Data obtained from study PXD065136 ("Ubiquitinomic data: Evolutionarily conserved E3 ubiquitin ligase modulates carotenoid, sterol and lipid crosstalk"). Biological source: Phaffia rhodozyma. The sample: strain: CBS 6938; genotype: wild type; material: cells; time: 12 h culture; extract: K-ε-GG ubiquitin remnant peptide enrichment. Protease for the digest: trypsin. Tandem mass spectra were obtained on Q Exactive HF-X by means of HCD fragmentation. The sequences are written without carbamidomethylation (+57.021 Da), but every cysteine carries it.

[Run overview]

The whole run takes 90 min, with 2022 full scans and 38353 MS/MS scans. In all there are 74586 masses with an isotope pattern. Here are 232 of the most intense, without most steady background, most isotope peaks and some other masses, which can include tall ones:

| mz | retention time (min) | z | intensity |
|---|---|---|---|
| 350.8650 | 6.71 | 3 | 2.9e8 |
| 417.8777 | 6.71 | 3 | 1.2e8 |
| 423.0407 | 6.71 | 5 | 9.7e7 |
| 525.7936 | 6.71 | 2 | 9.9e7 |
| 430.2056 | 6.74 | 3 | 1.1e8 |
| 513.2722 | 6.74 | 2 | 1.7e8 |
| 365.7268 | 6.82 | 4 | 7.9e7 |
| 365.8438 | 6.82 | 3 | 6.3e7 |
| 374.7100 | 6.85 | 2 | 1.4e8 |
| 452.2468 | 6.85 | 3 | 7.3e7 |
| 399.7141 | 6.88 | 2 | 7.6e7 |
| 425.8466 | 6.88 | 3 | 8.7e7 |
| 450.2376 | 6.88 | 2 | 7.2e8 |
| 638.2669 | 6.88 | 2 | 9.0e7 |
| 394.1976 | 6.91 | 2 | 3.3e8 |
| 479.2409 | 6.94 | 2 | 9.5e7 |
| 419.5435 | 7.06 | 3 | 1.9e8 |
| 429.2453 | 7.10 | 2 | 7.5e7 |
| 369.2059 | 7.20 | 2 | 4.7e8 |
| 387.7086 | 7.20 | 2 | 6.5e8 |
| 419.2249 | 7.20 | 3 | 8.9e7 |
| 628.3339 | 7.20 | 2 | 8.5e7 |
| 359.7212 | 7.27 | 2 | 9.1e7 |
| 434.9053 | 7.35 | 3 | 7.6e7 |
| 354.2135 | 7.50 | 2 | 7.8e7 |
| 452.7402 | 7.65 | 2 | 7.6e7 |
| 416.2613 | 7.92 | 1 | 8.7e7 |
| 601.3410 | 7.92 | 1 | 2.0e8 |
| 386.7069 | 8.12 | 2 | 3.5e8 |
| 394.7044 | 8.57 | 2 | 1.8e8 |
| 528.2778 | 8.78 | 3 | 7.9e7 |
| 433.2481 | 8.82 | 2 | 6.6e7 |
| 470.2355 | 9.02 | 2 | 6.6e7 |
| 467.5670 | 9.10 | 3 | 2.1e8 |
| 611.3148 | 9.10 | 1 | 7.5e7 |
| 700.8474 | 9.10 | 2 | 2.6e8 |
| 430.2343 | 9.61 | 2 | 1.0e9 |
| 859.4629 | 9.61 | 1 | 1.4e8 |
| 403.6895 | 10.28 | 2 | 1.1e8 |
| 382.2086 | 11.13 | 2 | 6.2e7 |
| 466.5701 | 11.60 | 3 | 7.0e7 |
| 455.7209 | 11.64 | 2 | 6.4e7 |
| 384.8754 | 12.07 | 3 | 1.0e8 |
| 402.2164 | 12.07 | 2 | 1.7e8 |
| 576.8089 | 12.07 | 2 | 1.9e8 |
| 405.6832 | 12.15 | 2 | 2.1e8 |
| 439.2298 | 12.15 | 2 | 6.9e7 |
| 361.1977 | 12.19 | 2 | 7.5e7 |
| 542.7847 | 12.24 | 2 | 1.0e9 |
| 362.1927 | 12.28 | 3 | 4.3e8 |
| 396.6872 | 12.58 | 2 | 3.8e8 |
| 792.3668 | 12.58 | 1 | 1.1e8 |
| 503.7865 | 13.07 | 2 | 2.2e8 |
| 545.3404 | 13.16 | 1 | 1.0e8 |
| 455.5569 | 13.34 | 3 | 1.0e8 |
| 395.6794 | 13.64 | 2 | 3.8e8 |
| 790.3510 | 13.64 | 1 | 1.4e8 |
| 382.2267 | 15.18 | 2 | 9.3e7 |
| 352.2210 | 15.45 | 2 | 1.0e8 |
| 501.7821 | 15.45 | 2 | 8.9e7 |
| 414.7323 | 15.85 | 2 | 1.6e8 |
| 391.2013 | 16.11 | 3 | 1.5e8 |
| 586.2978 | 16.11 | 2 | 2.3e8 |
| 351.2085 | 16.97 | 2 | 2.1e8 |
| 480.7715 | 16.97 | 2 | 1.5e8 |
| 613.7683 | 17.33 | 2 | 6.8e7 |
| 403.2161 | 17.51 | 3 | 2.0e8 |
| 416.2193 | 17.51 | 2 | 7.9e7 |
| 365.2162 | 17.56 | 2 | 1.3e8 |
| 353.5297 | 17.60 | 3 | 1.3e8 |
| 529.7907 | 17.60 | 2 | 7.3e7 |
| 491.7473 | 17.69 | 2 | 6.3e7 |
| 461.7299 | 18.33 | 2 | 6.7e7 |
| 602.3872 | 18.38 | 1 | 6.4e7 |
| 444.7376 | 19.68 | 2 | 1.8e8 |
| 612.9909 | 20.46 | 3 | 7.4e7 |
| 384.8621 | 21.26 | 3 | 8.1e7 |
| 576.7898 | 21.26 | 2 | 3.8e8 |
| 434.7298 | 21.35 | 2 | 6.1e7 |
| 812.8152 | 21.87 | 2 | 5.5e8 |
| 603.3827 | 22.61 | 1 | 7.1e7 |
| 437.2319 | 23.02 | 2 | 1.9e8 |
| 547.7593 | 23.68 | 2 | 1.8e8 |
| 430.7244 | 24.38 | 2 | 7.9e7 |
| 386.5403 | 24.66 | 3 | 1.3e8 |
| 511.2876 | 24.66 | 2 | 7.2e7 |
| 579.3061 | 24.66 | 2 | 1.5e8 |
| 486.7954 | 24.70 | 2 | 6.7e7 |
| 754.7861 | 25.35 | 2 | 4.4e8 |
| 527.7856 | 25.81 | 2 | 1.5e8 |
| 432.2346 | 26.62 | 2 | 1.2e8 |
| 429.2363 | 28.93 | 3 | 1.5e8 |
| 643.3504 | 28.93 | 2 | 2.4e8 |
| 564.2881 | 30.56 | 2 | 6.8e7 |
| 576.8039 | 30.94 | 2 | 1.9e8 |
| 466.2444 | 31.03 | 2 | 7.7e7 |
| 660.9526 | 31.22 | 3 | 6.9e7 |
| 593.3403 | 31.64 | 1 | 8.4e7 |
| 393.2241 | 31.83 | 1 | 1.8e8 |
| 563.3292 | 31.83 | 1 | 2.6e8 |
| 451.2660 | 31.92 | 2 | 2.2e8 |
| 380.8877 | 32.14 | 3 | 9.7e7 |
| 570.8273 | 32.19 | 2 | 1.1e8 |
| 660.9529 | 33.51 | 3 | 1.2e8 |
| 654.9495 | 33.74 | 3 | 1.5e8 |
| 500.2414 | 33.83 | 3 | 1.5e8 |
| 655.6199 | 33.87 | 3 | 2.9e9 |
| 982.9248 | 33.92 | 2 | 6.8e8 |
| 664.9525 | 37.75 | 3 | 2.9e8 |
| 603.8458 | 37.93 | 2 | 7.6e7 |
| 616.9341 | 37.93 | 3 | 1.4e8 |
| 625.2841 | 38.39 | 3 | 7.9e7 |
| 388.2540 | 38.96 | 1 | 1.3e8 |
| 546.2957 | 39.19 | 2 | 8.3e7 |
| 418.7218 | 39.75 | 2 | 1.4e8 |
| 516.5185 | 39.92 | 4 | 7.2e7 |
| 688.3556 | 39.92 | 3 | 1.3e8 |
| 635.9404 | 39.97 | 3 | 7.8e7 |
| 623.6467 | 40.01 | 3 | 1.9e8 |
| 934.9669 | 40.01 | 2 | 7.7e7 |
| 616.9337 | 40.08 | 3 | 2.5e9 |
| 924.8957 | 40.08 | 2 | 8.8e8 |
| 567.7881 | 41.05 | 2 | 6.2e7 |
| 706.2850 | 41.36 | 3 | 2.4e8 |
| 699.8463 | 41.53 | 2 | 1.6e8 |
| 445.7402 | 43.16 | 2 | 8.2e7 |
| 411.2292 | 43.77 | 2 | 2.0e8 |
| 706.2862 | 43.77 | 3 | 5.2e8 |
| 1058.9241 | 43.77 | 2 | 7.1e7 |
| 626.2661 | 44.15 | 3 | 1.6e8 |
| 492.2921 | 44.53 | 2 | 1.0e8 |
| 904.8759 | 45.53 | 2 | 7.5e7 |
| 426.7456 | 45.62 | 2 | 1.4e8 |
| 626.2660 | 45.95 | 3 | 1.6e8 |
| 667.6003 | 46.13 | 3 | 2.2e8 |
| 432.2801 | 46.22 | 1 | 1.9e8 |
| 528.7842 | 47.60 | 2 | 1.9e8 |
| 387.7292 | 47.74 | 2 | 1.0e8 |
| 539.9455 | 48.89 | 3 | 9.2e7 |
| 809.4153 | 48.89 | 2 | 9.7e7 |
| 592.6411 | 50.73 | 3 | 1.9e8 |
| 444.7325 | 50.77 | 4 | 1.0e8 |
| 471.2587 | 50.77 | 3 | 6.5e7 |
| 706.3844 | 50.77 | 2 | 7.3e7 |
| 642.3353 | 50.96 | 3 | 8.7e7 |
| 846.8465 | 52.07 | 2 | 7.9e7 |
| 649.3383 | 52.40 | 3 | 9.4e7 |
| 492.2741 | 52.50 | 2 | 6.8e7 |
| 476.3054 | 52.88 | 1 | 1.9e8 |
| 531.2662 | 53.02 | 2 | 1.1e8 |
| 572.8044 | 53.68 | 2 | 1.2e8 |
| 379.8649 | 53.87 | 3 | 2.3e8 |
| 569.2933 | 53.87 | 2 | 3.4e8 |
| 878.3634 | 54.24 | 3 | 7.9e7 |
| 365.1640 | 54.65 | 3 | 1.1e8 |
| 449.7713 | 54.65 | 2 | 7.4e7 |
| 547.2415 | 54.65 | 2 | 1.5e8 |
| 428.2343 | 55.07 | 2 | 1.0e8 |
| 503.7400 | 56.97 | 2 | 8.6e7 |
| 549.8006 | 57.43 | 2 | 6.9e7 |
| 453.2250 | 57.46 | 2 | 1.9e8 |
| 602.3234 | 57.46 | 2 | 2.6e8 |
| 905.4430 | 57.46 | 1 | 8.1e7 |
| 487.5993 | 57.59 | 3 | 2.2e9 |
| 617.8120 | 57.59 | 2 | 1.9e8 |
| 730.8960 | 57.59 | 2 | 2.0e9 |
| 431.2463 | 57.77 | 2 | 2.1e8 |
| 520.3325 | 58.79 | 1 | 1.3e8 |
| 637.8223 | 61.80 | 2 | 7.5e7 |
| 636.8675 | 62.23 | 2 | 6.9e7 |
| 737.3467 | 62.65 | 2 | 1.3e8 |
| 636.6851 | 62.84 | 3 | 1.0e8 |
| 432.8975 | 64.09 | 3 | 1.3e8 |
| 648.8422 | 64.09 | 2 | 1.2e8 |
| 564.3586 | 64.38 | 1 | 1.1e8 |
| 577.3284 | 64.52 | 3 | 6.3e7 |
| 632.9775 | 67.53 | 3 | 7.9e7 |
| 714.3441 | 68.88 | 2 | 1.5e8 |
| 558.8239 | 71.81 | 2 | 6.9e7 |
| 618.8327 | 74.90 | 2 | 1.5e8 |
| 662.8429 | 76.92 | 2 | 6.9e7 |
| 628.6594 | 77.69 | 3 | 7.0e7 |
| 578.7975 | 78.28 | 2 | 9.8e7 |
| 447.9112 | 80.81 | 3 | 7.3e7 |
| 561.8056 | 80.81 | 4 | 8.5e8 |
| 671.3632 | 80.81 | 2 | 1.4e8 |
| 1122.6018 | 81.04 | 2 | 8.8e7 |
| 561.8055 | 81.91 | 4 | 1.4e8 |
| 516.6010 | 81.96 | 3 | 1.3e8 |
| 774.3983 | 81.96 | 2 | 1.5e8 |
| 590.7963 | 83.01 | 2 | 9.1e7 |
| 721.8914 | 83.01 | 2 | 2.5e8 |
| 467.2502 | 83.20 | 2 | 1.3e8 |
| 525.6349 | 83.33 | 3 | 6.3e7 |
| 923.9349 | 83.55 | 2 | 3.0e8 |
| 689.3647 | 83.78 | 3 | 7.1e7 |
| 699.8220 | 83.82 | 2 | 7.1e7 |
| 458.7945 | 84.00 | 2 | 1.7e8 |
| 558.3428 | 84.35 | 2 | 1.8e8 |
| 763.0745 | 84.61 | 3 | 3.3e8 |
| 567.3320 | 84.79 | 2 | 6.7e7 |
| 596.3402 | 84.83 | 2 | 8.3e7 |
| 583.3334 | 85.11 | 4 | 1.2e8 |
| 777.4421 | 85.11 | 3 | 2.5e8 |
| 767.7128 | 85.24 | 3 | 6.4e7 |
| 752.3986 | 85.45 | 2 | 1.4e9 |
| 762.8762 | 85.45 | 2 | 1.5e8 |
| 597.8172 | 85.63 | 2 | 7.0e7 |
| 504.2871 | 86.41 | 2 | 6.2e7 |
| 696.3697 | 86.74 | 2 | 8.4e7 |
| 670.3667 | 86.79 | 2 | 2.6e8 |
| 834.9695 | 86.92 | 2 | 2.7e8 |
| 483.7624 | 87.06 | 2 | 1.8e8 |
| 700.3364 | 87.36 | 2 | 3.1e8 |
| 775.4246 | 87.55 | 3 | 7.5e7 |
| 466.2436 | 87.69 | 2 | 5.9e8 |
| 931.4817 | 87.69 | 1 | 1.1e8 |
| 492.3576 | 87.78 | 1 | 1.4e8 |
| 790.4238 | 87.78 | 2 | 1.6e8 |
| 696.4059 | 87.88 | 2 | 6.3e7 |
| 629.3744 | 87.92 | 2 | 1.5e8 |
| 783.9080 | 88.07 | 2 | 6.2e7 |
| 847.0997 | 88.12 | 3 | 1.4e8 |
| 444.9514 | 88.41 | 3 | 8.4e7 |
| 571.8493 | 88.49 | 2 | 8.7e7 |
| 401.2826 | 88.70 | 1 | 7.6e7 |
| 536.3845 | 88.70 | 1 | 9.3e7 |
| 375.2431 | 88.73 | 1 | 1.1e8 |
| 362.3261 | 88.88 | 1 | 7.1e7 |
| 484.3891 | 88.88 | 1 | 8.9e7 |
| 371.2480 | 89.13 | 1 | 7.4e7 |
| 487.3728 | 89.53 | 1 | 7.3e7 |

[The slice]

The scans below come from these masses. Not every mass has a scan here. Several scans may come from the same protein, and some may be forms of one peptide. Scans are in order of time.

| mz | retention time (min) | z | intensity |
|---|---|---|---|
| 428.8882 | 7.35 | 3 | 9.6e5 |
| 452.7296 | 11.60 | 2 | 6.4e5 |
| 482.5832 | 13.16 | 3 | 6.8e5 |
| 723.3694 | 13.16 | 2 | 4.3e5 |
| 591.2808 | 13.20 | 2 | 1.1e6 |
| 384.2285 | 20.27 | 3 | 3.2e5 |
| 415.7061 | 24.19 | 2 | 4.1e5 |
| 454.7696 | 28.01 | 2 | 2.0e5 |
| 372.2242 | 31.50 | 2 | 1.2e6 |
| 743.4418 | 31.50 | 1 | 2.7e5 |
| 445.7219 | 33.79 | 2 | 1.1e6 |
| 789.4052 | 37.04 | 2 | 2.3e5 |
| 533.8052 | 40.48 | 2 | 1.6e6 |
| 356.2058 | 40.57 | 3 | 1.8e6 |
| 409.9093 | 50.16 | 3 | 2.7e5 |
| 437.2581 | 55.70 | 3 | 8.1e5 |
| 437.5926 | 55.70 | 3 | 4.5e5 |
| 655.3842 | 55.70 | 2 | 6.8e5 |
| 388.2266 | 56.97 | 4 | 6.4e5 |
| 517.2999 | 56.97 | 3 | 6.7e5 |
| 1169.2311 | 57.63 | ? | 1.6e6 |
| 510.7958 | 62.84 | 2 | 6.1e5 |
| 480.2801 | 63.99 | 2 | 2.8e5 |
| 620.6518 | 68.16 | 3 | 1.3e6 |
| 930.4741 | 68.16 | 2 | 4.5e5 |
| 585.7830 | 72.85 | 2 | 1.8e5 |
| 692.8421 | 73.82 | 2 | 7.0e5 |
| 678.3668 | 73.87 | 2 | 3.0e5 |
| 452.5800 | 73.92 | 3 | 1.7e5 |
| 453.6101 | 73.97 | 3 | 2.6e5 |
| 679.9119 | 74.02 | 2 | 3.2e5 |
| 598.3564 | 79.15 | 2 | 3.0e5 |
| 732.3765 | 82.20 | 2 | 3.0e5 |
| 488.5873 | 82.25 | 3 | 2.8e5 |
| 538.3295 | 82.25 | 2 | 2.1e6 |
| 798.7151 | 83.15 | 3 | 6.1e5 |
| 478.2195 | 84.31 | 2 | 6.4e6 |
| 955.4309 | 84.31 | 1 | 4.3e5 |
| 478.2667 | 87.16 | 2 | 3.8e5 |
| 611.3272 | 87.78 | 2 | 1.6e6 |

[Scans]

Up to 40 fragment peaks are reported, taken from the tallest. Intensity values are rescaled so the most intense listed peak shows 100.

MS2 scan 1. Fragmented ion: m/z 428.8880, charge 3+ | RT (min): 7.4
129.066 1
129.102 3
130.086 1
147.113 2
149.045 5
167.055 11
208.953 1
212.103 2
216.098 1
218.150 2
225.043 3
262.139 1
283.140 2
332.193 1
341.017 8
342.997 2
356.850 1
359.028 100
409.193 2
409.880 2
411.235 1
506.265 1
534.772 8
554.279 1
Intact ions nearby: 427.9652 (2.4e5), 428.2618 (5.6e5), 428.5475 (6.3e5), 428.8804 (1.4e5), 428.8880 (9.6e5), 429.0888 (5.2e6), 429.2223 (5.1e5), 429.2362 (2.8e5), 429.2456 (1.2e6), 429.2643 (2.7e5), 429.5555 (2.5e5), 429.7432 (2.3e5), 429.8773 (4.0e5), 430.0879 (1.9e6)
Candidate peptides:
* RHDQK[GG]MLDK (confidence 90%)
From: Multicopper oxidases (A0A0F7SU45, Phaffia rhodozyma)
Explained peaks:
y1-18: 129.102
y1-17: 130.086
y1: 147.113
y2: 262.139
b3: 409.193
y4: 506.265

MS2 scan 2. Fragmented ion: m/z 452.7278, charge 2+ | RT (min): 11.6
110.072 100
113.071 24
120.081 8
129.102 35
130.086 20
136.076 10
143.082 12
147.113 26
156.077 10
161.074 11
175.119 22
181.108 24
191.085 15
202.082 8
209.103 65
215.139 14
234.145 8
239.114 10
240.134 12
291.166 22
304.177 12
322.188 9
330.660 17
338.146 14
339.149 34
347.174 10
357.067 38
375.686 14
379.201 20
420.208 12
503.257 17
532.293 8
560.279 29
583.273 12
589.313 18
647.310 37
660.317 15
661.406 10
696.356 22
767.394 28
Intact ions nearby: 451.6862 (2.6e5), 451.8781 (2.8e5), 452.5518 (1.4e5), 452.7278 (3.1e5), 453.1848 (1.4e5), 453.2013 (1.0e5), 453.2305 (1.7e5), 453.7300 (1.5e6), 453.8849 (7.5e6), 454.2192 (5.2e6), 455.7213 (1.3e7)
Candidate peptides:
* HALYEGSK (confidence 90%)
From: Translational regulator gcn20-like abc transporter (A0A0F7SGL3, Phaffia rhodozyma)
Explained peaks:
immonium H: 110.072
y1-18: 129.102
y1-17: 130.086
immonium Y: 136.076
y1: 147.113
a2: 181.108
b2: 209.103
y2: 234.145
y3: 291.166
b3-18: 304.177
b3: 322.188
y7-17(2+): 375.686
y4: 420.208
y5: 583.273
y6: 696.356
y7: 767.394

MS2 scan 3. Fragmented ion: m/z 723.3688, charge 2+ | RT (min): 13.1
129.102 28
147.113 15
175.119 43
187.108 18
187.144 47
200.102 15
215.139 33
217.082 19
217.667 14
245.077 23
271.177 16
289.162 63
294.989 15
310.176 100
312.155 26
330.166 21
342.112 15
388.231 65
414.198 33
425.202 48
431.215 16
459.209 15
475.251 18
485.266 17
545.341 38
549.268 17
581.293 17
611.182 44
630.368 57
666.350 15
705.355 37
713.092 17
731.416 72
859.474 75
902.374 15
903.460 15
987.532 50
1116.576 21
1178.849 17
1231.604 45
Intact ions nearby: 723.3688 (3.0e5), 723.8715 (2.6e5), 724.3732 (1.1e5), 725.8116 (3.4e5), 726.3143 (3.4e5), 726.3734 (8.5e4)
Candidate peptides:
* LTDEQQTK[GG]VNR (confidence 99%)
From: Pinin/SDK/MemA protein (A0A0F7SIL7, Phaffia rhodozyma)
Explained peaks:
y1: 175.119
a2: 187.144
b2: 215.139
internal-TD: 217.082
internal-DE: 245.077
y2: 289.162
b3-18: 312.155
b3: 330.166
y3: 388.231
a4: 431.215
b4: 459.209
y7-18(2+): 485.266
y4: 630.368
y5: 731.416
y6: 859.474
y7: 987.532
y8: 1116.576
y9: 1231.604

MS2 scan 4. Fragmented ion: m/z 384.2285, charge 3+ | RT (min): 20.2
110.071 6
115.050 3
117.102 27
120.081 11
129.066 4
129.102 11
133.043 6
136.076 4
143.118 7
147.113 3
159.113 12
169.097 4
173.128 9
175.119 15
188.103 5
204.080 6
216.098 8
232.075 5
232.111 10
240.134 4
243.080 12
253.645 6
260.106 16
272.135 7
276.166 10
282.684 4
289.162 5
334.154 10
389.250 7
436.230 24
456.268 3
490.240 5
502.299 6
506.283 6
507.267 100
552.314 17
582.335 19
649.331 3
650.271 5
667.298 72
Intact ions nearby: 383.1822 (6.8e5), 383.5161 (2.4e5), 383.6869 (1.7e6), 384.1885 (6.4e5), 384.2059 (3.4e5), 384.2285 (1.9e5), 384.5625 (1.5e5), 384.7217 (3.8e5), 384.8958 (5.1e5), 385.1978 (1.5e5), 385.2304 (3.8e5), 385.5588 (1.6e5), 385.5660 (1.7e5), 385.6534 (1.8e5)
Candidate peptides:
* K[GG]HGVLGLANK (confidence 50%)
* KHGVLGLANK[GG] (confidence 10%)
These differ only in where the modification sits.
From: Multicopper oxidases (A0A0F7SU45, Phaffia rhodozyma), if the peptide is right
Explained peaks, assuming the first:
immonium H: 110.071
y1-18: 129.102
y1: 147.113
y5: 502.299

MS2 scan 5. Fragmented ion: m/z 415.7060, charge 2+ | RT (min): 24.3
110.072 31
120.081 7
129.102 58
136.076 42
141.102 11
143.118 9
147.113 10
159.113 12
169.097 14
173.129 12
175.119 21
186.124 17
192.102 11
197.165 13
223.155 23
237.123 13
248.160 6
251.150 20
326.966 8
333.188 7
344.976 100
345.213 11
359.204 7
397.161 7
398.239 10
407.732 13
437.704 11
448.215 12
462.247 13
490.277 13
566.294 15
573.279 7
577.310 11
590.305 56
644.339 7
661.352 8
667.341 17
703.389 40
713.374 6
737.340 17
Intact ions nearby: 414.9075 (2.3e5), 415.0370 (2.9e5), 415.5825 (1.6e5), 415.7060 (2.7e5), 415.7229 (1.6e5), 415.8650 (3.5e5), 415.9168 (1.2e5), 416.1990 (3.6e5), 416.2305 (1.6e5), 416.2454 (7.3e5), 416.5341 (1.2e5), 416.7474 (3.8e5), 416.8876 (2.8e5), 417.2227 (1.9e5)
Candidate peptides:
* YTANSFK (confidence 90%)
From: Translation initiation factor RLI1 (A0A0F7SG42, Phaffia rhodozyma)
Explained peaks:
immonium F: 120.081
y1-18: 129.102
immonium Y: 136.076
y1: 147.113
a2: 237.123
y5: 566.294
y6: 667.341

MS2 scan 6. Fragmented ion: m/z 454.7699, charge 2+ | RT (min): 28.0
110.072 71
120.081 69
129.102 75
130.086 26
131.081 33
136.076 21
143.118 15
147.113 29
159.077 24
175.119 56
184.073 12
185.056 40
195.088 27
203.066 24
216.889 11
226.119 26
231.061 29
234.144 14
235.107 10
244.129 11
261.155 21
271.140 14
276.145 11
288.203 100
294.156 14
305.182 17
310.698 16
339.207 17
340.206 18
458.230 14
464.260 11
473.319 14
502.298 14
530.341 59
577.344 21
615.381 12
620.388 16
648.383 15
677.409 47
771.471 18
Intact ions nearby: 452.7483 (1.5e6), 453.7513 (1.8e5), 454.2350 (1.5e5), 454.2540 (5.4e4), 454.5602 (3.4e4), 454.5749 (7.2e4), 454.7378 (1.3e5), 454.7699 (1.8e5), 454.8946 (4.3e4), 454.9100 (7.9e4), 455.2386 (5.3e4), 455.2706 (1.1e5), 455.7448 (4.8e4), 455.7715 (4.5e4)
Candidate peptides:
* HGVLGLANK (confidence 99%)
From: Multicopper oxidases (A0A0F7SU45, Phaffia rhodozyma)
Explained peaks:
immonium H: 110.072
y1-18: 129.102
y1-17: 130.086
y1: 147.113
b2: 195.088
y2-17: 244.129
y2: 261.155
b3-18: 276.145
b3: 294.156
b5: 464.260
y5: 502.298
b6: 577.344
y6: 615.381
a7: 620.388
b7: 648.383
y8: 771.471

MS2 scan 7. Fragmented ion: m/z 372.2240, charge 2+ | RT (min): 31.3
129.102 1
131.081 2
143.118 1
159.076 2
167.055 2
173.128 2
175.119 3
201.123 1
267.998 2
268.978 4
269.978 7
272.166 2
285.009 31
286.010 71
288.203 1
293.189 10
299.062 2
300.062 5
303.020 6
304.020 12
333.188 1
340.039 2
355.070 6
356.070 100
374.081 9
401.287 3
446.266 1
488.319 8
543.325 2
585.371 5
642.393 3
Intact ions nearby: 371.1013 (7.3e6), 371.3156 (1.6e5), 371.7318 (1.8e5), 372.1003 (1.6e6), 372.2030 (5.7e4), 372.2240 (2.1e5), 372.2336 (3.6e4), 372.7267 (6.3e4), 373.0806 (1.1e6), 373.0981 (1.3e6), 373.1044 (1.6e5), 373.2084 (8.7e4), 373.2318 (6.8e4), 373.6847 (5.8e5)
Candidate peptides:
* TGPSLIR (confidence 90%)
From: Activator of mitotic machinery Cdc14 phosphatase activation C-terminal (A0A0F7SMC1, Phaffia rhodozyma)
Explained peaks:
a2: 131.081
b2: 159.076
y1: 175.119
y2: 288.203
y5(2+): 293.189
y3: 401.287
y4: 488.319
y5: 585.371
y6: 642.393

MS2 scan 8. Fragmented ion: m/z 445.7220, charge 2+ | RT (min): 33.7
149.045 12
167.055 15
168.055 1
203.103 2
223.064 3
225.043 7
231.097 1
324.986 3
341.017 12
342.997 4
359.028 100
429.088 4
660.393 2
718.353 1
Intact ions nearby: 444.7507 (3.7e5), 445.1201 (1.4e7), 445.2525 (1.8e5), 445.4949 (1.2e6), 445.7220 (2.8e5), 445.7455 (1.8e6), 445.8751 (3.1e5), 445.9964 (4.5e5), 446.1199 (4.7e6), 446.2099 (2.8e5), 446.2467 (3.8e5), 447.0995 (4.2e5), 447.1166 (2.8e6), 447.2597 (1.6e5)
Candidate peptides:
* TAWVEER (confidence 60%)
From: Pinin/SDK/MemA protein (A0A0F7SIL7, Phaffia rhodozyma), if the peptide is right
Explained peaks:
y5: 718.353

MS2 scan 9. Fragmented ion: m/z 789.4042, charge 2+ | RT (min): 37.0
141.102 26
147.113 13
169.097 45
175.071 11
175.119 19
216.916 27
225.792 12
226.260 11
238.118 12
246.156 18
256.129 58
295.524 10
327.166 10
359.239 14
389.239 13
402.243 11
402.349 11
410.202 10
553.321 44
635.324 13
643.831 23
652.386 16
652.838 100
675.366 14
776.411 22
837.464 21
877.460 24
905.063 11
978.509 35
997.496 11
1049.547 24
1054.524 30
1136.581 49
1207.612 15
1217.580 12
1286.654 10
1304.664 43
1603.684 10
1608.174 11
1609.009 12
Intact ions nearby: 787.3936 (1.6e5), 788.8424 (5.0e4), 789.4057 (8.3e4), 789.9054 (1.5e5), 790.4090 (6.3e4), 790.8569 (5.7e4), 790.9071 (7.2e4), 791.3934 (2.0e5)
Candidate peptides:
* SSVPASATTTGTQLEK (confidence 99%)
From: Pinin/SDK/MemA protein (A0A0F7SIL7, Phaffia rhodozyma)
Explained peaks:
internal-PA-28: 141.102
y1: 147.113
internal-PA: 169.097
b2: 175.071
b3-18: 256.129
internal-PASA: 327.166
y3: 389.239
y13-18(2+): 643.831
y13(2+): 652.838
y6: 675.366
y7: 776.411
y8: 877.460
y9: 978.509
y10: 1049.547
y11: 1136.581
y12: 1207.612
y13-18: 1286.654
y13: 1304.664

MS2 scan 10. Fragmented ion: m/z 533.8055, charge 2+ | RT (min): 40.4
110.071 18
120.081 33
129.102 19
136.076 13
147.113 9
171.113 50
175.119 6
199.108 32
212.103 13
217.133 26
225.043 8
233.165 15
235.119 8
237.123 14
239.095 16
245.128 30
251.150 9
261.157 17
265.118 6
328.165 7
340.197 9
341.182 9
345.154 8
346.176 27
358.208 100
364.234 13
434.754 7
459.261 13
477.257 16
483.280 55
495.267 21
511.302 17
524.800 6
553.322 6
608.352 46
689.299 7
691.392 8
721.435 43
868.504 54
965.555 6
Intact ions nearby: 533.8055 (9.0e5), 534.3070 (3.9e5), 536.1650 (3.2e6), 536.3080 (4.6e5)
Candidate peptides:
* TPFIIHPNK (confidence 99%)
From: Multicopper oxidases (A0A0F7SU45, Phaffia rhodozyma)
Explained peaks:
immonium H: 110.071
immonium F: 120.081
y1-18: 129.102
y1: 147.113
a2: 171.113
b2: 199.108
internal-PN: 212.103
internal-PF-28: 217.133
internal-HP: 235.119
internal-PF: 245.128
internal-IH: 251.150
y2: 261.157
b3-18: 328.165
y3-18: 340.197
y3-17: 341.182
b3: 346.176
y3: 358.208
internal-IIH: 364.234
y7(2+): 434.754
b4: 459.261
y4-18: 477.257
y8(2+): 483.280
y4: 495.267
internal-FIIH: 511.302
prec-18(2+): 524.800
y5: 608.352
b6-18: 691.392
y6: 721.435
y7: 868.504
y8: 965.555

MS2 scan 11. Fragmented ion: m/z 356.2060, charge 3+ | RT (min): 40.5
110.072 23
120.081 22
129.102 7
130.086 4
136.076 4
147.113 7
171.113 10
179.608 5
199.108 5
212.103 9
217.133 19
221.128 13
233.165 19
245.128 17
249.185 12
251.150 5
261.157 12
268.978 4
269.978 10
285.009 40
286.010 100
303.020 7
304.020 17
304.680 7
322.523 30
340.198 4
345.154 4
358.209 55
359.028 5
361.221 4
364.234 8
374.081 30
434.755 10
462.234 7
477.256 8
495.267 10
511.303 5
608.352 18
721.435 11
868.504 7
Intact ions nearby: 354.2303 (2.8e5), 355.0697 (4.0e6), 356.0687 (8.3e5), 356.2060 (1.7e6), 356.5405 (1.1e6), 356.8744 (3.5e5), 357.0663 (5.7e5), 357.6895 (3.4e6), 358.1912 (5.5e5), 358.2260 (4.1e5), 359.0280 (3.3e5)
Same neutral mass as scan 10, at another charge and at about the same time. Recurring here: that scan's y1, y2, y3, y4, y5, y6, y7 and y7(2+).
Candidate peptides:
* TPFIIHPNK (confidence 99%)
From: Multicopper oxidases (A0A0F7SU45, Phaffia rhodozyma)
Explained peaks:
immonium H: 110.072
immonium F: 120.081
y1-18: 129.102
y1-17: 130.086
y1: 147.113
a2: 171.113
y3(2+): 179.608
b2: 199.108
y2: 261.157
y5(2+): 304.680
y8(3+): 322.523
y3-18: 340.198
y3: 358.209
y6(2+): 361.221
internal-IIH: 364.234
y7(2+): 434.755
y4-18: 477.256
y4: 495.267
internal-FIIH: 511.303
y5: 608.352
y6: 721.435
y7: 868.504

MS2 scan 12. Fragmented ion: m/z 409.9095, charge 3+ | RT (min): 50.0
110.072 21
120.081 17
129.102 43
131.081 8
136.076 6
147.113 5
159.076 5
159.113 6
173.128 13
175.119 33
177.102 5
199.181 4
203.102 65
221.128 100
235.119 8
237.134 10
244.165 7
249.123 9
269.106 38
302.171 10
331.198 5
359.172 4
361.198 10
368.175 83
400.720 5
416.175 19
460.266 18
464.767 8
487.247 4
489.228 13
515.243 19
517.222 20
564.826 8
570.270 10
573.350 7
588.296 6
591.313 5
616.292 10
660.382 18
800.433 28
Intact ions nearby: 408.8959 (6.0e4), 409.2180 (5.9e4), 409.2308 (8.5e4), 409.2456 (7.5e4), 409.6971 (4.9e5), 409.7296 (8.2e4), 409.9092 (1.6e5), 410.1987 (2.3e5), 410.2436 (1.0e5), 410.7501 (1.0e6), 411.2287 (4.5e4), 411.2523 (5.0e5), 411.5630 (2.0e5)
Candidate peptides:
* VSLKPQMLSPK (confidence 90%)
From: Translation initiation factor RLI1 (A0A0F7SG42, Phaffia rhodozyma)
Explained peaks:
y1-18: 129.102
y1: 147.113
a2: 159.113
y2: 244.165
y3: 331.198
y7(2+): 400.720
y8(2+): 464.767
y10(2+): 564.826
y7: 800.433

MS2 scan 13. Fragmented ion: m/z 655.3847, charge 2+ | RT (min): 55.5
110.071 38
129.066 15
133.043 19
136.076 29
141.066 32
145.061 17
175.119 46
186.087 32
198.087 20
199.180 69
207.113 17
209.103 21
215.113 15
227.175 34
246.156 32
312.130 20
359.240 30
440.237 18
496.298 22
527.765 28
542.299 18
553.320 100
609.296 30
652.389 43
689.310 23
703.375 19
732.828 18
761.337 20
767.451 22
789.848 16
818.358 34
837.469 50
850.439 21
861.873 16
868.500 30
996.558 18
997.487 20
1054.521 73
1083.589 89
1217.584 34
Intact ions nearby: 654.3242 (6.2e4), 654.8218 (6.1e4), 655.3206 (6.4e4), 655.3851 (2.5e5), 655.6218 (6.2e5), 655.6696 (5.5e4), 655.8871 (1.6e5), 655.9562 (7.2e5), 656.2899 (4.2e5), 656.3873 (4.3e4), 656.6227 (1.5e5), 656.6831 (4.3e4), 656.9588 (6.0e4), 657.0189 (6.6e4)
Candidate peptides:
* ILSGATLTLAHGR (confidence 99%)
From: Translational regulator gcn20-like abc transporter (A0A0F7SGL3, Phaffia rhodozyma)
Explained peaks:
immonium H: 110.071
y1: 175.119
a2: 199.180
y2-17: 215.113
b2: 227.175
y4: 440.237
y11(2+): 542.299
y5: 553.320
y7: 767.451
y8: 868.500
y10: 996.558
y11: 1083.589
Further peaks fit a co-eluting peptide: GGAGSGGGSCYGCGQVGHLAR, charge 3, m/z 655.62; its peaks: b3 186.087, y2 246.156, y3 359.240, y4 496.298, y6 652.389, y8 837.469, y10 1054.521, y11 1217.584

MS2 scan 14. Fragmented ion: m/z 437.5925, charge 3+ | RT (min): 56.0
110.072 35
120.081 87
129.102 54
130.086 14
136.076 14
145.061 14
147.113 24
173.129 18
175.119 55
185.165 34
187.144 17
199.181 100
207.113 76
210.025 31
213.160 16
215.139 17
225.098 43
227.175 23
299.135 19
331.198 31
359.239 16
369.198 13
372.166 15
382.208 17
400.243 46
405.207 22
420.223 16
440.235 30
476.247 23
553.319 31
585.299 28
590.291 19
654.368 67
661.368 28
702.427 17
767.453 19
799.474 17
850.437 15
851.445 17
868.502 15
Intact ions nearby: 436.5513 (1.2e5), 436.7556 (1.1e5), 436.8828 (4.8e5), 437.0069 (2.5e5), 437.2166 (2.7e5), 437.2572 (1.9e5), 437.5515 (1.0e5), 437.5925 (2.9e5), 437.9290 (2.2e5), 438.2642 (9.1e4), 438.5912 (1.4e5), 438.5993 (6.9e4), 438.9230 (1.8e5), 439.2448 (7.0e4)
Candidate peptides:
* ILSGATLTLAHGR as its M+1 isotope (confidence 99%)
From: Translational regulator gcn20-like abc transporter (A0A0F7SGL3, Phaffia rhodozyma)
Explained peaks:
immonium H: 110.072
y1: 175.119
a2: 199.181
b2: 227.175
y3: 369.198
y4: 440.235
y5: 553.319
y6: 654.368
y7: 767.453
y8: 868.502

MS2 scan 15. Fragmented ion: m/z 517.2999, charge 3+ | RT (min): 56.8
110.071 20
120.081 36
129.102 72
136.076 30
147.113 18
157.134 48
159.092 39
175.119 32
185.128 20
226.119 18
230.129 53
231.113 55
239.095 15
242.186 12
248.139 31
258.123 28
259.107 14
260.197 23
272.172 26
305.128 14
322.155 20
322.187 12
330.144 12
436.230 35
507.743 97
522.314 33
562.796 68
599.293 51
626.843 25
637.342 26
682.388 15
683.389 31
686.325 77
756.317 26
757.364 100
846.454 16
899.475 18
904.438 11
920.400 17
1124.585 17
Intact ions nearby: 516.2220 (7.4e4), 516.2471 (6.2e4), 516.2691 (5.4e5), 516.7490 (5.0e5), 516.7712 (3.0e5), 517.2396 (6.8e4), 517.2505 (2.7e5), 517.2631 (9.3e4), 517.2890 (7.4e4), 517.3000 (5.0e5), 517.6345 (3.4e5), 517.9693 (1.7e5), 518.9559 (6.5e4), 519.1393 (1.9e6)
Candidate peptides:
* ALIKPQYVDHIPR (confidence 99%)
From: Translation initiation factor RLI1 (A0A0F7SG42, Phaffia rhodozyma)
Explained peaks:
immonium H: 110.071
immonium Y: 136.076
a2: 157.134
y1: 175.119
b2: 185.128
y2: 272.172
y4: 522.314
y9(2+): 562.796
y10(2+): 626.843
y5: 637.342
y11(2+): 683.389
y7: 899.475
y9: 1124.585
Further peaks fit a co-eluting peptide: QFASYNFR, charge 2, m/z 516.75; its peaks: y2 322.187, y3 436.230, y4 599.293, y5 686.325, y6 757.364

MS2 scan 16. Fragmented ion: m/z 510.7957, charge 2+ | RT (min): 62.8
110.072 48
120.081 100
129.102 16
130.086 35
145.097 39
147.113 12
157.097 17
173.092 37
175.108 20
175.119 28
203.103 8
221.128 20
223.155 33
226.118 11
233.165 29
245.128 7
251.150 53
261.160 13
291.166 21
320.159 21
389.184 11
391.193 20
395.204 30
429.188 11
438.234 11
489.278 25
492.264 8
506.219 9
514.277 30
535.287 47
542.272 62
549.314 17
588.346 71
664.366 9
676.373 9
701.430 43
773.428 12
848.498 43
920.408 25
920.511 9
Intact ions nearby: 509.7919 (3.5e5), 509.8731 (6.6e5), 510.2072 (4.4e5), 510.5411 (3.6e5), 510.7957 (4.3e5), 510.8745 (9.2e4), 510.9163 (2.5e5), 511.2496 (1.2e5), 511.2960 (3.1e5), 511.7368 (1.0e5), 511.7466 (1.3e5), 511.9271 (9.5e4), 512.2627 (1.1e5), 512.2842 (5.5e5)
Candidate peptides:
* TAFIVNVTR (confidence 99%)
From: Mitochondrial DNA polymerase catalytic subunit (A0A0F7SMQ3, Phaffia rhodozyma)
Explained peaks:
immonium F: 120.081
a2: 145.097
b2: 173.092
y1: 175.119
b3: 320.159
y4: 489.278
y5: 588.346
y6: 701.430
y7: 848.498

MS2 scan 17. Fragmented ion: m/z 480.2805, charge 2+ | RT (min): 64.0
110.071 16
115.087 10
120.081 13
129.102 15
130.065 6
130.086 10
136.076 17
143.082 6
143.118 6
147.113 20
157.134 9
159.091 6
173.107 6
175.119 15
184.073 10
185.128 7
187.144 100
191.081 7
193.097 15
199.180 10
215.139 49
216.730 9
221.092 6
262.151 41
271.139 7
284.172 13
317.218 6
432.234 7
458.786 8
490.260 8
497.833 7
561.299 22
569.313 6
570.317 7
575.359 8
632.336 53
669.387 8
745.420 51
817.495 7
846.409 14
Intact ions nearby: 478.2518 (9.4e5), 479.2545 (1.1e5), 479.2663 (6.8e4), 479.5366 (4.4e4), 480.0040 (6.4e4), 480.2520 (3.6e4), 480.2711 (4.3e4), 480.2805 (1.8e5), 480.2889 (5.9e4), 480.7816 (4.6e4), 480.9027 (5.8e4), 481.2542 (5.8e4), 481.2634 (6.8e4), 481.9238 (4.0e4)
Candidate peptides:
* TLIAALDSR (confidence 98%)
From: Mitochondrial DNA polymerase catalytic subunit (A0A0F7SMQ3, Phaffia rhodozyma)
Explained peaks:
internal-AA-28: 115.087
internal-AA: 143.082
internal-IA-28: 157.134
y1: 175.119
internal-IA: 185.128
a2: 187.144
b2: 215.139
y2: 262.151
y4: 490.260
y5: 561.299
y6: 632.336
y7: 745.420

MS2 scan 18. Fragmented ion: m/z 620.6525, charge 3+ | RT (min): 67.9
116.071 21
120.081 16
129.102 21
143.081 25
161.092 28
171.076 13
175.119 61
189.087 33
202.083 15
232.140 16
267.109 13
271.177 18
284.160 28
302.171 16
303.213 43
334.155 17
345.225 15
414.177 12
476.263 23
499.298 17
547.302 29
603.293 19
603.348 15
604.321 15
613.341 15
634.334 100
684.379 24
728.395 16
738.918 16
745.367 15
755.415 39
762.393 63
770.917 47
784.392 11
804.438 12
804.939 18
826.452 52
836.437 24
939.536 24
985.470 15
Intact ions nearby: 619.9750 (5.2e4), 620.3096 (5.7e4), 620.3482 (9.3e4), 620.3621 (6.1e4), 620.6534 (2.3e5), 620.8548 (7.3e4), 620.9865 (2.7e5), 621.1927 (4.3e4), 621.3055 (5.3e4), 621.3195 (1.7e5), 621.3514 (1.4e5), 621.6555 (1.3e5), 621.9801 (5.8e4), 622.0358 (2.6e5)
Candidate peptides:
* GGNEK[GG]LASNIQSAMIGR (confidence 99%)
From: Uncharacterized conserved protein (A0A0F7SNZ1, Phaffia rhodozyma)
Explained peaks:
y1: 175.119
y2: 232.140
y3: 345.225
y4: 476.263
y5: 547.302
y6: 634.334
y7-17: 745.367
y7: 762.393
b7: 784.392
b9: 985.470

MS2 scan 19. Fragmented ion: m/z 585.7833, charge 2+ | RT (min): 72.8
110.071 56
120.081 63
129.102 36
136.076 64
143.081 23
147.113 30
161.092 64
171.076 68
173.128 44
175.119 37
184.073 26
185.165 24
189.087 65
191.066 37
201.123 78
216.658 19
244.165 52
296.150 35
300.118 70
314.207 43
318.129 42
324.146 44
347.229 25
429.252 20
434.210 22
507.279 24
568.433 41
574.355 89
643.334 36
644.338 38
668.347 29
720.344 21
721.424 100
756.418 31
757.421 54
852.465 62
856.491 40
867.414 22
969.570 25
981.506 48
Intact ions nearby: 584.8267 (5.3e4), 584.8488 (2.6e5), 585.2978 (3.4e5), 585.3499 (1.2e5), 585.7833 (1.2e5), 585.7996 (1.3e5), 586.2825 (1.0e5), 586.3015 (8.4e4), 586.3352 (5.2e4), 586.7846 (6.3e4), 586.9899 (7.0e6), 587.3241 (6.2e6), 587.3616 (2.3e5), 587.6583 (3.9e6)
Candidate peptides:
* SKGHYFFLGD (confidence 55%)
From: Translation initiation factor RLI1 (A0A0F7SG42, Phaffia rhodozyma), if the peptide is right
Explained peaks:
immonium H: 110.071
immonium F: 120.081
immonium Y: 136.076
y2: 191.066
b7(2+): 434.210
b6: 720.344
b7: 867.414
Further peaks fit a co-eluting peptide: TSEMFGGLTVK, charge 2, m/z 585.30; its peaks: y1 147.113, b2 189.087, b3 318.129, y3 347.229, y6 574.355, y7 721.424, y8 852.465, y9 981.506

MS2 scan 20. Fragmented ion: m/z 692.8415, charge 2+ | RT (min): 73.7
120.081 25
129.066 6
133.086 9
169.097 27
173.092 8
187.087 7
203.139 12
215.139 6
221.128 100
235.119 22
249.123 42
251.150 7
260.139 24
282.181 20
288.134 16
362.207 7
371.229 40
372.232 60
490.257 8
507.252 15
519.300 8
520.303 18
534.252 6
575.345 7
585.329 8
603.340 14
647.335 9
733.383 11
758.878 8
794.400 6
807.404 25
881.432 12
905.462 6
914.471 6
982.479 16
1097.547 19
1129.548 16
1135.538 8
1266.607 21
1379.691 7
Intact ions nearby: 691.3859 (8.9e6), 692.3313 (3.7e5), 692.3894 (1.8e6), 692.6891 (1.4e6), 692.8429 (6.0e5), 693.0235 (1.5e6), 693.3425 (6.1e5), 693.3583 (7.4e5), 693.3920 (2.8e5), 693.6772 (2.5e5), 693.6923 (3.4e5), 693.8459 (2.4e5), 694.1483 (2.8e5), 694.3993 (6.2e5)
Candidate peptides:
* TWSSYIINSDAK (confidence 90%)
From: Mitochondrial DNA polymerase catalytic subunit (A0A0F7SMQ3, Phaffia rhodozyma)
Explained peaks:
a2: 260.139
b2: 288.134
y5: 534.252
y6: 647.335
y8-18: 905.462
y10: 1097.547
y11-17: 1266.607

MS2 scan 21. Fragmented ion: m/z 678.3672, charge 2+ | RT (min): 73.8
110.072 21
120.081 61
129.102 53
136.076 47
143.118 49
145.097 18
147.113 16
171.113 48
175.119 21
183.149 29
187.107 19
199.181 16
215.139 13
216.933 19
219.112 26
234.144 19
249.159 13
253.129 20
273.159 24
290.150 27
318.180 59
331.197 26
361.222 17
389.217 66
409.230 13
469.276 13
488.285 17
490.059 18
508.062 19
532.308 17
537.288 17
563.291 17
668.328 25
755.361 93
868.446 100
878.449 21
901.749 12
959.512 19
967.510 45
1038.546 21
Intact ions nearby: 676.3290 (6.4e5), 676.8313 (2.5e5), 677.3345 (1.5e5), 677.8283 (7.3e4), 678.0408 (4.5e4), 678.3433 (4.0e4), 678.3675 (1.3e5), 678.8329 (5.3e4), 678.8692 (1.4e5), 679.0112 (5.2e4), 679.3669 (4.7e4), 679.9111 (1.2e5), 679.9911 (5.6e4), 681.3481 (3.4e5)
Candidate peptides:
* VAFAVLSMQRPH (confidence 99%)
From: Translational regulator gcn20-like abc transporter (A0A0F7SGL3, Phaffia rhodozyma)
Explained peaks:
immonium H: 110.072
immonium F: 120.081
a2: 143.118
b2: 171.113
internal-AF: 219.112
y2: 253.129
internal-AFA: 290.150
b3: 318.180
a4: 361.222
b4: 389.217
y3: 409.230
b5: 488.285
y4: 537.288
y5: 668.328
y6: 755.361
y7: 868.446
y8: 967.510
y9: 1038.546

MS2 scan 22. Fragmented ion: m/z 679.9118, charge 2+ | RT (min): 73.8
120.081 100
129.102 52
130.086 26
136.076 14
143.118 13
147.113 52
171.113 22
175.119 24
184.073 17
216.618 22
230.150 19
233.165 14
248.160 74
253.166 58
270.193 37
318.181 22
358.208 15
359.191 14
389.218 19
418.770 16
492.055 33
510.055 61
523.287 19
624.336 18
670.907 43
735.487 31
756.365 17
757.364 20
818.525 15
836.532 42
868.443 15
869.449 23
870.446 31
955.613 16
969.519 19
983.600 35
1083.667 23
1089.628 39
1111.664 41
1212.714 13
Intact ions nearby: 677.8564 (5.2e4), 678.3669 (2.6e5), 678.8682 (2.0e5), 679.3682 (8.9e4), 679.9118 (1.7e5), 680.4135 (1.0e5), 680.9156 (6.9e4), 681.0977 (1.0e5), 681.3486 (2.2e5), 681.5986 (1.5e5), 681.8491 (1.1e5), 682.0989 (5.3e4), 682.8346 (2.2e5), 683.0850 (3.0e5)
Candidate peptides:
* LRPAALLTFQTK (confidence 99%)
From: Rna splicing factor prp9 (A0A0F7SVR2, Phaffia rhodozyma)
Explained peaks:
immonium F: 120.081
y1-18: 129.102
y1-17: 130.086
y1: 147.113
y2-18: 230.150
y2: 248.160
b2-17: 253.166
b2: 270.193
y3-18: 358.208
y3-17: 359.191
b8(2+): 418.770
y4: 523.287
y5: 624.336
prec-18(2+): 670.907
b7: 735.487
b8-18: 818.525
b8: 836.532
a9: 955.613
b9: 983.600
a10: 1083.667
y10: 1089.628
b10: 1111.664
b11: 1212.714

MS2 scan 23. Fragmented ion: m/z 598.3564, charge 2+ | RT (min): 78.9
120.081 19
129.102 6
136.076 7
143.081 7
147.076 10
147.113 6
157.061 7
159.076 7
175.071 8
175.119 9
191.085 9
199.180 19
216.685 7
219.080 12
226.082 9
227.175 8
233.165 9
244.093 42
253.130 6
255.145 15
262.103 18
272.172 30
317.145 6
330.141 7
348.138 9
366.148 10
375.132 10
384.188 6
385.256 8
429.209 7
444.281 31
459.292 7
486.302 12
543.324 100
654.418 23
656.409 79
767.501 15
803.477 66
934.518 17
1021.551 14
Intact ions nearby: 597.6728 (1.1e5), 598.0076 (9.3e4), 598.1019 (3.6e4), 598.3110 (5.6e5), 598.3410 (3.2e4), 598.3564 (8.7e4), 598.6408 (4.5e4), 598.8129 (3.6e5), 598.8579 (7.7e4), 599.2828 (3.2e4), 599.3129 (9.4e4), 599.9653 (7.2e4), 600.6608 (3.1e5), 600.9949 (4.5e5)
Candidate peptides:
* TGGNVLPIPSIK (confidence 90%)
From: Protein HIR (A0A0F7SV95, Phaffia rhodozyma)
Explained peaks:
y1-18: 129.102
y1: 147.113
b2: 159.076
b4: 330.141
b5: 429.209
y4: 444.281
y6: 654.418
y7: 767.501
Further peaks fit a co-eluting peptide: SSSMFLGTIPR, charge 2, m/z 598.31; its peaks: b2 175.071, y1 175.119, b3 262.103, y2 272.172, y3 385.256, y4 486.302, y5 543.324, y6 656.409, y7 803.477, y8 934.518, y9 1021.551

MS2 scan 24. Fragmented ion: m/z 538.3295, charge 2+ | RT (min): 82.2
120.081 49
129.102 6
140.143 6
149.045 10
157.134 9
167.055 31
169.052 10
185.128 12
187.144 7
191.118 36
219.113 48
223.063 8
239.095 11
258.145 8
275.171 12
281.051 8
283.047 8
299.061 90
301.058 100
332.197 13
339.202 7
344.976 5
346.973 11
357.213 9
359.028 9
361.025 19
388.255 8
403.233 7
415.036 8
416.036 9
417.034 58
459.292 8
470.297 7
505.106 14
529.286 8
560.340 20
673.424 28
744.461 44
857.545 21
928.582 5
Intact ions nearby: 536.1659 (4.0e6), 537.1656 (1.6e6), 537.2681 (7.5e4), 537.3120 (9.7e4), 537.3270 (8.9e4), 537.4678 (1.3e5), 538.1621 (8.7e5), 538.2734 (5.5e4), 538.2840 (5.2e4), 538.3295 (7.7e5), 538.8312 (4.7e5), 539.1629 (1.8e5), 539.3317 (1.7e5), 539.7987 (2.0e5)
Candidate peptides:
* FAIALTAIQK (confidence 99%)
From: Translation initiation factor RLI1 (A0A0F7SG42, Phaffia rhodozyma)
Explained peaks:
immonium F: 120.081
y1-18: 129.102
a2: 191.118
b2: 219.113
y2-17: 258.145
y2: 275.171
b3: 332.197
internal-ALTA: 357.213
y3: 388.255
b4: 403.233
y4: 459.292
y5: 560.340
y6: 673.424
y7: 744.461
y8: 857.545
y9: 928.582

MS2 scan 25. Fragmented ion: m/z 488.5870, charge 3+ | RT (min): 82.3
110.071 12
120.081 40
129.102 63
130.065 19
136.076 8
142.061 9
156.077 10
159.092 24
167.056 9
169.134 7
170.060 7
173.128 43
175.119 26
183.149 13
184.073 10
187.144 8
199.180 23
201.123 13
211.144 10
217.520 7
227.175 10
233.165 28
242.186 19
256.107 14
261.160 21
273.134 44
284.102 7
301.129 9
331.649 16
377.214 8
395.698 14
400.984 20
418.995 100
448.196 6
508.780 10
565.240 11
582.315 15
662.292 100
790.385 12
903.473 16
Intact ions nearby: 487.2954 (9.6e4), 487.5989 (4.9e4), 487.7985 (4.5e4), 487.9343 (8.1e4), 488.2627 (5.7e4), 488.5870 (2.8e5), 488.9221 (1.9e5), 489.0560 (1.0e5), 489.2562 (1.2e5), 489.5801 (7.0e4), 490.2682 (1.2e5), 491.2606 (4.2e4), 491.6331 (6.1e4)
Candidate peptides:
* NWFILKPGMSDR (confidence 99%)
From: Predicted tubulin-tyrosine ligase (A0A0F7SS09, Phaffia rhodozyma)
Explained peaks:
immonium F: 120.081
immonium W: 159.092
y1: 175.119
internal-IL-28: 199.180
internal-IL: 227.175
internal-FI-28: 233.165
internal-LK: 242.186
internal-FI: 261.160
a2: 273.134
b2-17: 284.102
b2: 301.129
y6(2+): 331.649
y7(2+): 395.698
b3: 448.196
y9(2+): 508.780
y5: 565.240
y10(2+): 582.315
y6: 662.292
y7: 790.385
y8: 903.473

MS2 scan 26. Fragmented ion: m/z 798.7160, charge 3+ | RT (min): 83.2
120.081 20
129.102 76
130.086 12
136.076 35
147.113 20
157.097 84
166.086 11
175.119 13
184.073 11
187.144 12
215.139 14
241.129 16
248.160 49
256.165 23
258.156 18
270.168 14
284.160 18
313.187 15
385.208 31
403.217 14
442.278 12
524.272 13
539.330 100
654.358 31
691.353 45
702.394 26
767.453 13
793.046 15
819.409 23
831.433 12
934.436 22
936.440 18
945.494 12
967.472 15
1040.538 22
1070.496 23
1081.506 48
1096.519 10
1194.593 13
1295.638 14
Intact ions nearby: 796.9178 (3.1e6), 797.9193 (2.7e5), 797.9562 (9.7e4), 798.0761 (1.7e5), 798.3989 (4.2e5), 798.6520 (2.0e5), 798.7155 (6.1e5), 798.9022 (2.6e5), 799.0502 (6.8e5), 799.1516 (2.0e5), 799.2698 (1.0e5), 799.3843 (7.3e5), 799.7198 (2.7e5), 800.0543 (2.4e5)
Candidate peptides:
* TRPLADLSADEEEAEKDFETK (confidence 99%)
From: Rna splicing factor prp9 (A0A0F7SVR2, Phaffia rhodozyma)
Explained peaks:
immonium F: 120.081
y1-18: 129.102
y1-17: 130.086
y1: 147.113
b2-17: 241.129
y2: 248.160
b2: 258.156
b5(2+): 270.168
y4: 524.272
b5: 539.330
b6: 654.358
prec-17(3+): 793.046
y8: 967.472
b10: 1040.538
y9: 1096.519

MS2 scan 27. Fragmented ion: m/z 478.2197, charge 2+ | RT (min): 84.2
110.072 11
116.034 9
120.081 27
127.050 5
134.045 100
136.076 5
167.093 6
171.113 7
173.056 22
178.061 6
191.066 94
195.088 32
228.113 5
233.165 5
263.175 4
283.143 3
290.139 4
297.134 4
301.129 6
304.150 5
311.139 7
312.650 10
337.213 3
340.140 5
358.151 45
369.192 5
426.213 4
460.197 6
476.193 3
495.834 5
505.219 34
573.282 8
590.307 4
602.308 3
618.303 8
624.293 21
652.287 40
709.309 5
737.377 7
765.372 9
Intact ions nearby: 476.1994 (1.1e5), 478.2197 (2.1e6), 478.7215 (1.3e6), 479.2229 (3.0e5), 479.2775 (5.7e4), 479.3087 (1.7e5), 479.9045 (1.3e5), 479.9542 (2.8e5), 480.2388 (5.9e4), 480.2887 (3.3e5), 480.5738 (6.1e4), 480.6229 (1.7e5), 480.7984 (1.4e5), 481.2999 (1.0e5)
Candidate peptides:
* GHYFFLGD (confidence 99%)
From: Translation initiation factor RLI1 (A0A0F7SG42, Phaffia rhodozyma)
Explained peaks:
immonium H: 110.072
y1-18: 116.034
immonium F: 120.081
y1: 134.045
immonium Y: 136.076
a2: 167.093
internal-LG: 171.113
y2-18: 173.056
y2: 191.066
b2: 195.088
internal-YF-28: 283.143
internal-HY: 301.129
y3: 304.150
internal-YF: 311.139
b3-18: 340.140
b3: 358.151
b4: 505.219
a5: 624.293
b5: 652.287
a6: 737.377
b6: 765.372

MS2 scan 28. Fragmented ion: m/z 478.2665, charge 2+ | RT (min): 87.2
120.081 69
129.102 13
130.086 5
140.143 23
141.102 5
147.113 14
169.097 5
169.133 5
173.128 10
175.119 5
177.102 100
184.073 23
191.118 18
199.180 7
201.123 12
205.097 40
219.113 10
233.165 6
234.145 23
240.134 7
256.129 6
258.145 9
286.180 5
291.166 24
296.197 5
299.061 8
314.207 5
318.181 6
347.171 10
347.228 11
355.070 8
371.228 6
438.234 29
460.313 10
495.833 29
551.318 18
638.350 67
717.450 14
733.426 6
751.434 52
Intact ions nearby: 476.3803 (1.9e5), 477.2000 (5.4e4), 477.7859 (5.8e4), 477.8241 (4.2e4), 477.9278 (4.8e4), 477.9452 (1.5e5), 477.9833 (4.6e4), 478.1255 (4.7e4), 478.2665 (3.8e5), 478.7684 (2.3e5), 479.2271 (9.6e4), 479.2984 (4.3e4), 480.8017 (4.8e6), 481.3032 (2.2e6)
Candidate peptides:
* GFLSLFGSK (confidence 99%)
From: Activator of mitotic machinery Cdc14 phosphatase activation C-terminal (A0A0F7SMC1, Phaffia rhodozyma)
Explained peaks:
immonium F: 120.081
y1-18: 129.102
y1-17: 130.086
y1: 147.113
internal-LS-28: 173.128
a2: 177.102
internal-LS: 201.123
b2: 205.097
y2: 234.145
y3: 291.166
internal-LSL-18: 296.197
internal-LSL: 314.207
b3: 318.181
y4: 438.234
y5: 551.318
y6: 638.350
y7-18: 733.426
y7: 751.434

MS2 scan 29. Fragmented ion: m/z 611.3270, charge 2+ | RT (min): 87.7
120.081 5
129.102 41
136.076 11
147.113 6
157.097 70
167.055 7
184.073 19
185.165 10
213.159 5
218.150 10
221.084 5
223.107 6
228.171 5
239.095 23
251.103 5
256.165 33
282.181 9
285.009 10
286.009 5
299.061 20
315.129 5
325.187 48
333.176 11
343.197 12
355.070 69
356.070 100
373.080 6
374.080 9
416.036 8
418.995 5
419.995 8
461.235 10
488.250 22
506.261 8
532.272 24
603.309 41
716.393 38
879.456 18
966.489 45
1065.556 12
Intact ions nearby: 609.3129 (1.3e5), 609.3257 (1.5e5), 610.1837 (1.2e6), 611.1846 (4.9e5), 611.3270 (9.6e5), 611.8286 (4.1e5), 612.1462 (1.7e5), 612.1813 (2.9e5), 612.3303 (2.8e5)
Candidate peptides:
* ALASIFQQTDK (confidence 55%)
From: Rna splicing factor prp9 (A0A0F7SVR2, Phaffia rhodozyma), if the peptide is right
Explained peaks:
immonium F: 120.081
y1-18: 129.102
y1: 147.113
a3: 228.171
b3: 256.165
b4-18: 325.187
b4: 343.197
y7: 879.456
y8: 966.489

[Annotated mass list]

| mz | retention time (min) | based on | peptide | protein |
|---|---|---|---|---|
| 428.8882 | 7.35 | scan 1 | RHDQK[GG]MLDK | Multicopper oxidases (A0A0F7SU45) |
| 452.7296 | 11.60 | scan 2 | HALYEGSK | Translational regulator gcn20-like abc transporter (A0A0F7SGL3) |
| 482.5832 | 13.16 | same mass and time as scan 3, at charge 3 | LTDEQQTK[GG]VNR | Pinin/SDK/MemA protein (A0A0F7SIL7) |
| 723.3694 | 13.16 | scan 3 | LTDEQQTK[GG]VNR | Pinin/SDK/MemA protein (A0A0F7SIL7) |
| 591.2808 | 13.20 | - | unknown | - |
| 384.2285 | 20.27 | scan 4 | K[GG]HGVLGLANK (only a guess) | Multicopper oxidases (A0A0F7SU45), if the peptide is right |
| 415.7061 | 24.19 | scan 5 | YTANSFK | Translation initiation factor RLI1 (A0A0F7SG42) |
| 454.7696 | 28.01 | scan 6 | HGVLGLANK | Multicopper oxidases (A0A0F7SU45) |
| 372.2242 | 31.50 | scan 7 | TGPSLIR | Activator of mitotic machinery Cdc14 phosphatase activation C-terminal (A0A0F7SMC1) |
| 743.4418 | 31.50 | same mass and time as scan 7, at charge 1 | TGPSLIR | Activator of mitotic machinery Cdc14 phosphatase activation C-terminal (A0A0F7SMC1) |
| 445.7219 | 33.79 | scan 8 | TAWVEER (uncertain) | Pinin/SDK/MemA protein (A0A0F7SIL7), if the peptide is right |
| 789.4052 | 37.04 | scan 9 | SSVPASATTTGTQLEK | Pinin/SDK/MemA protein (A0A0F7SIL7) |
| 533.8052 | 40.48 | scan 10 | TPFIIHPNK | Multicopper oxidases (A0A0F7SU45) |
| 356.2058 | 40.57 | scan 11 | TPFIIHPNK | Multicopper oxidases (A0A0F7SU45) |
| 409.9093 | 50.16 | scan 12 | VSLKPQMLSPK | Translation initiation factor RLI1 (A0A0F7SG42) |
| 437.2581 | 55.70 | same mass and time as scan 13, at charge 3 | ILSGATLTLAHGR | Translational regulator gcn20-like abc transporter (A0A0F7SGL3) |
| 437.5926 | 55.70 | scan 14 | ILSGATLTLAHGR as its M+1 isotope | Translational regulator gcn20-like abc transporter (A0A0F7SGL3) |
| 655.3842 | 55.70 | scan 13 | ILSGATLTLAHGR | Translational regulator gcn20-like abc transporter (A0A0F7SGL3) |
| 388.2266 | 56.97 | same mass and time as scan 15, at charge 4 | ALIKPQYVDHIPR | Translation initiation factor RLI1 (A0A0F7SG42) |
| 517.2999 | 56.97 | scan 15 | ALIKPQYVDHIPR | Translation initiation factor RLI1 (A0A0F7SG42) |
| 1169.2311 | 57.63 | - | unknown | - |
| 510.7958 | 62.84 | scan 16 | TAFIVNVTR | Mitochondrial DNA polymerase catalytic subunit (A0A0F7SMQ3) |
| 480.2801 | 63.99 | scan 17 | TLIAALDSR | Mitochondrial DNA polymerase catalytic subunit (A0A0F7SMQ3) |
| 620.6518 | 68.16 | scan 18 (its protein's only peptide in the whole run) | GGNEK[GG]LASNIQSAMIGR | Uncharacterized conserved protein (A0A0F7SNZ1) (rests on one peptide) |
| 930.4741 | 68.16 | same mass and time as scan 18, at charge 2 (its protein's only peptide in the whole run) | GGNEK[GG]LASNIQSAMIGR | Uncharacterized conserved protein (A0A0F7SNZ1) (rests on one peptide) |
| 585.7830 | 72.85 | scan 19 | SKGHYFFLGD (uncertain) | Translation initiation factor RLI1 (A0A0F7SG42), if the peptide is right |
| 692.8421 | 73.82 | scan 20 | TWSSYIINSDAK | Mitochondrial DNA polymerase catalytic subunit (A0A0F7SMQ3) |
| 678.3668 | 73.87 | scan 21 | VAFAVLSMQRPH | Translational regulator gcn20-like abc transporter (A0A0F7SGL3) |
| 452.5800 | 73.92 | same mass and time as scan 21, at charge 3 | VAFAVLSMQRPH | Translational regulator gcn20-like abc transporter (A0A0F7SGL3) |
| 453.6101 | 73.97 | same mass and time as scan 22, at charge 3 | LRPAALLTFQTK | Rna splicing factor prp9 (A0A0F7SVR2) |
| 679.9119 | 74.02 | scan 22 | LRPAALLTFQTK | Rna splicing factor prp9 (A0A0F7SVR2) |
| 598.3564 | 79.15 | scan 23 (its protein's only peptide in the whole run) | TGGNVLPIPSIK | Protein HIR (A0A0F7SV95) (rests on one peptide) |
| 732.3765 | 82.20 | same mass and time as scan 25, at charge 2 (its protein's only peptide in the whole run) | NWFILKPGMSDR | Predicted tubulin-tyrosine ligase (A0A0F7SS09) (rests on one peptide) |
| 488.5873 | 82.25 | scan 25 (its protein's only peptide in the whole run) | NWFILKPGMSDR | Predicted tubulin-tyrosine ligase (A0A0F7SS09) (rests on one peptide) |
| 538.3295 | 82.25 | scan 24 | FAIALTAIQK | Translation initiation factor RLI1 (A0A0F7SG42) |
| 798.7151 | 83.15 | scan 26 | TRPLADLSADEEEAEKDFETK | Rna splicing factor prp9 (A0A0F7SVR2) |
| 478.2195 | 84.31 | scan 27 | GHYFFLGD | Translation initiation factor RLI1 (A0A0F7SG42) |
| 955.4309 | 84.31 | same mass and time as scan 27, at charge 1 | GHYFFLGD | Translation initiation factor RLI1 (A0A0F7SG42) |
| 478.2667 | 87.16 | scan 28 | GFLSLFGSK | Activator of mitotic machinery Cdc14 phosphatase activation C-terminal (A0A0F7SMC1) |
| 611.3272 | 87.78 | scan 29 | ALASIFQQTDK (uncertain) | Rna splicing factor prp9 (A0A0F7SVR2), if the peptide is right |

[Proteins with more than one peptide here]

- Scans 1, 6, 10 and 11: 3 peptides of Multicopper oxidases (A0A0F7SU45, Phaffia rhodozyma). These scans cover residues 136-144, 606-614 and 620-628 of its 633 residues. Scan 4 may belong here too.
- Scans 2, 13, 14 and 21: 3 peptides of Translational regulator gcn20-like abc transporter (A0A0F7SGL3, Phaffia rhodozyma). These scans cover residues 145-152, 199-211 and 629-640 of its 717 residues.
- Scans 3 and 9: 2 peptides of Pinin/SDK/MemA protein (A0A0F7SIL7, Phaffia rhodozyma). These scans cover residues 231-241 and 308-323 of its 367 residues. Scan 8 may belong here too.
- Scans 5, 12, 15, 24 and 27: 5 peptides of Translation initiation factor RLI1 (A0A0F7SG42, Phaffia rhodozyma). These scans cover residues 87-93, 166-178, 227-236, 411-421 and 594-601 of its 601 residues. Scan 19 may belong here too.
- Scans 7 and 28: 2 peptides of Activator of mitotic machinery Cdc14 phosphatase activation C-terminal (A0A0F7SMC1, Phaffia rhodozyma). These scans cover residues 296-302 and 558-566 of its 1137 residues.
- Scans 16, 17 and 20: 3 peptides of Mitochondrial DNA polymerase catalytic subunit (A0A0F7SMQ3, Phaffia rhodozyma). These scans cover residues 540-551, 806-814 and 1182-1190 of its 1649 residues.
- Scans 22 and 26: 2 peptides of Rna splicing factor prp9 (A0A0F7SVR2, Phaffia rhodozyma). These scans cover residues 213-233 and 320-331 of its 521 residues. Scan 29 may belong here too.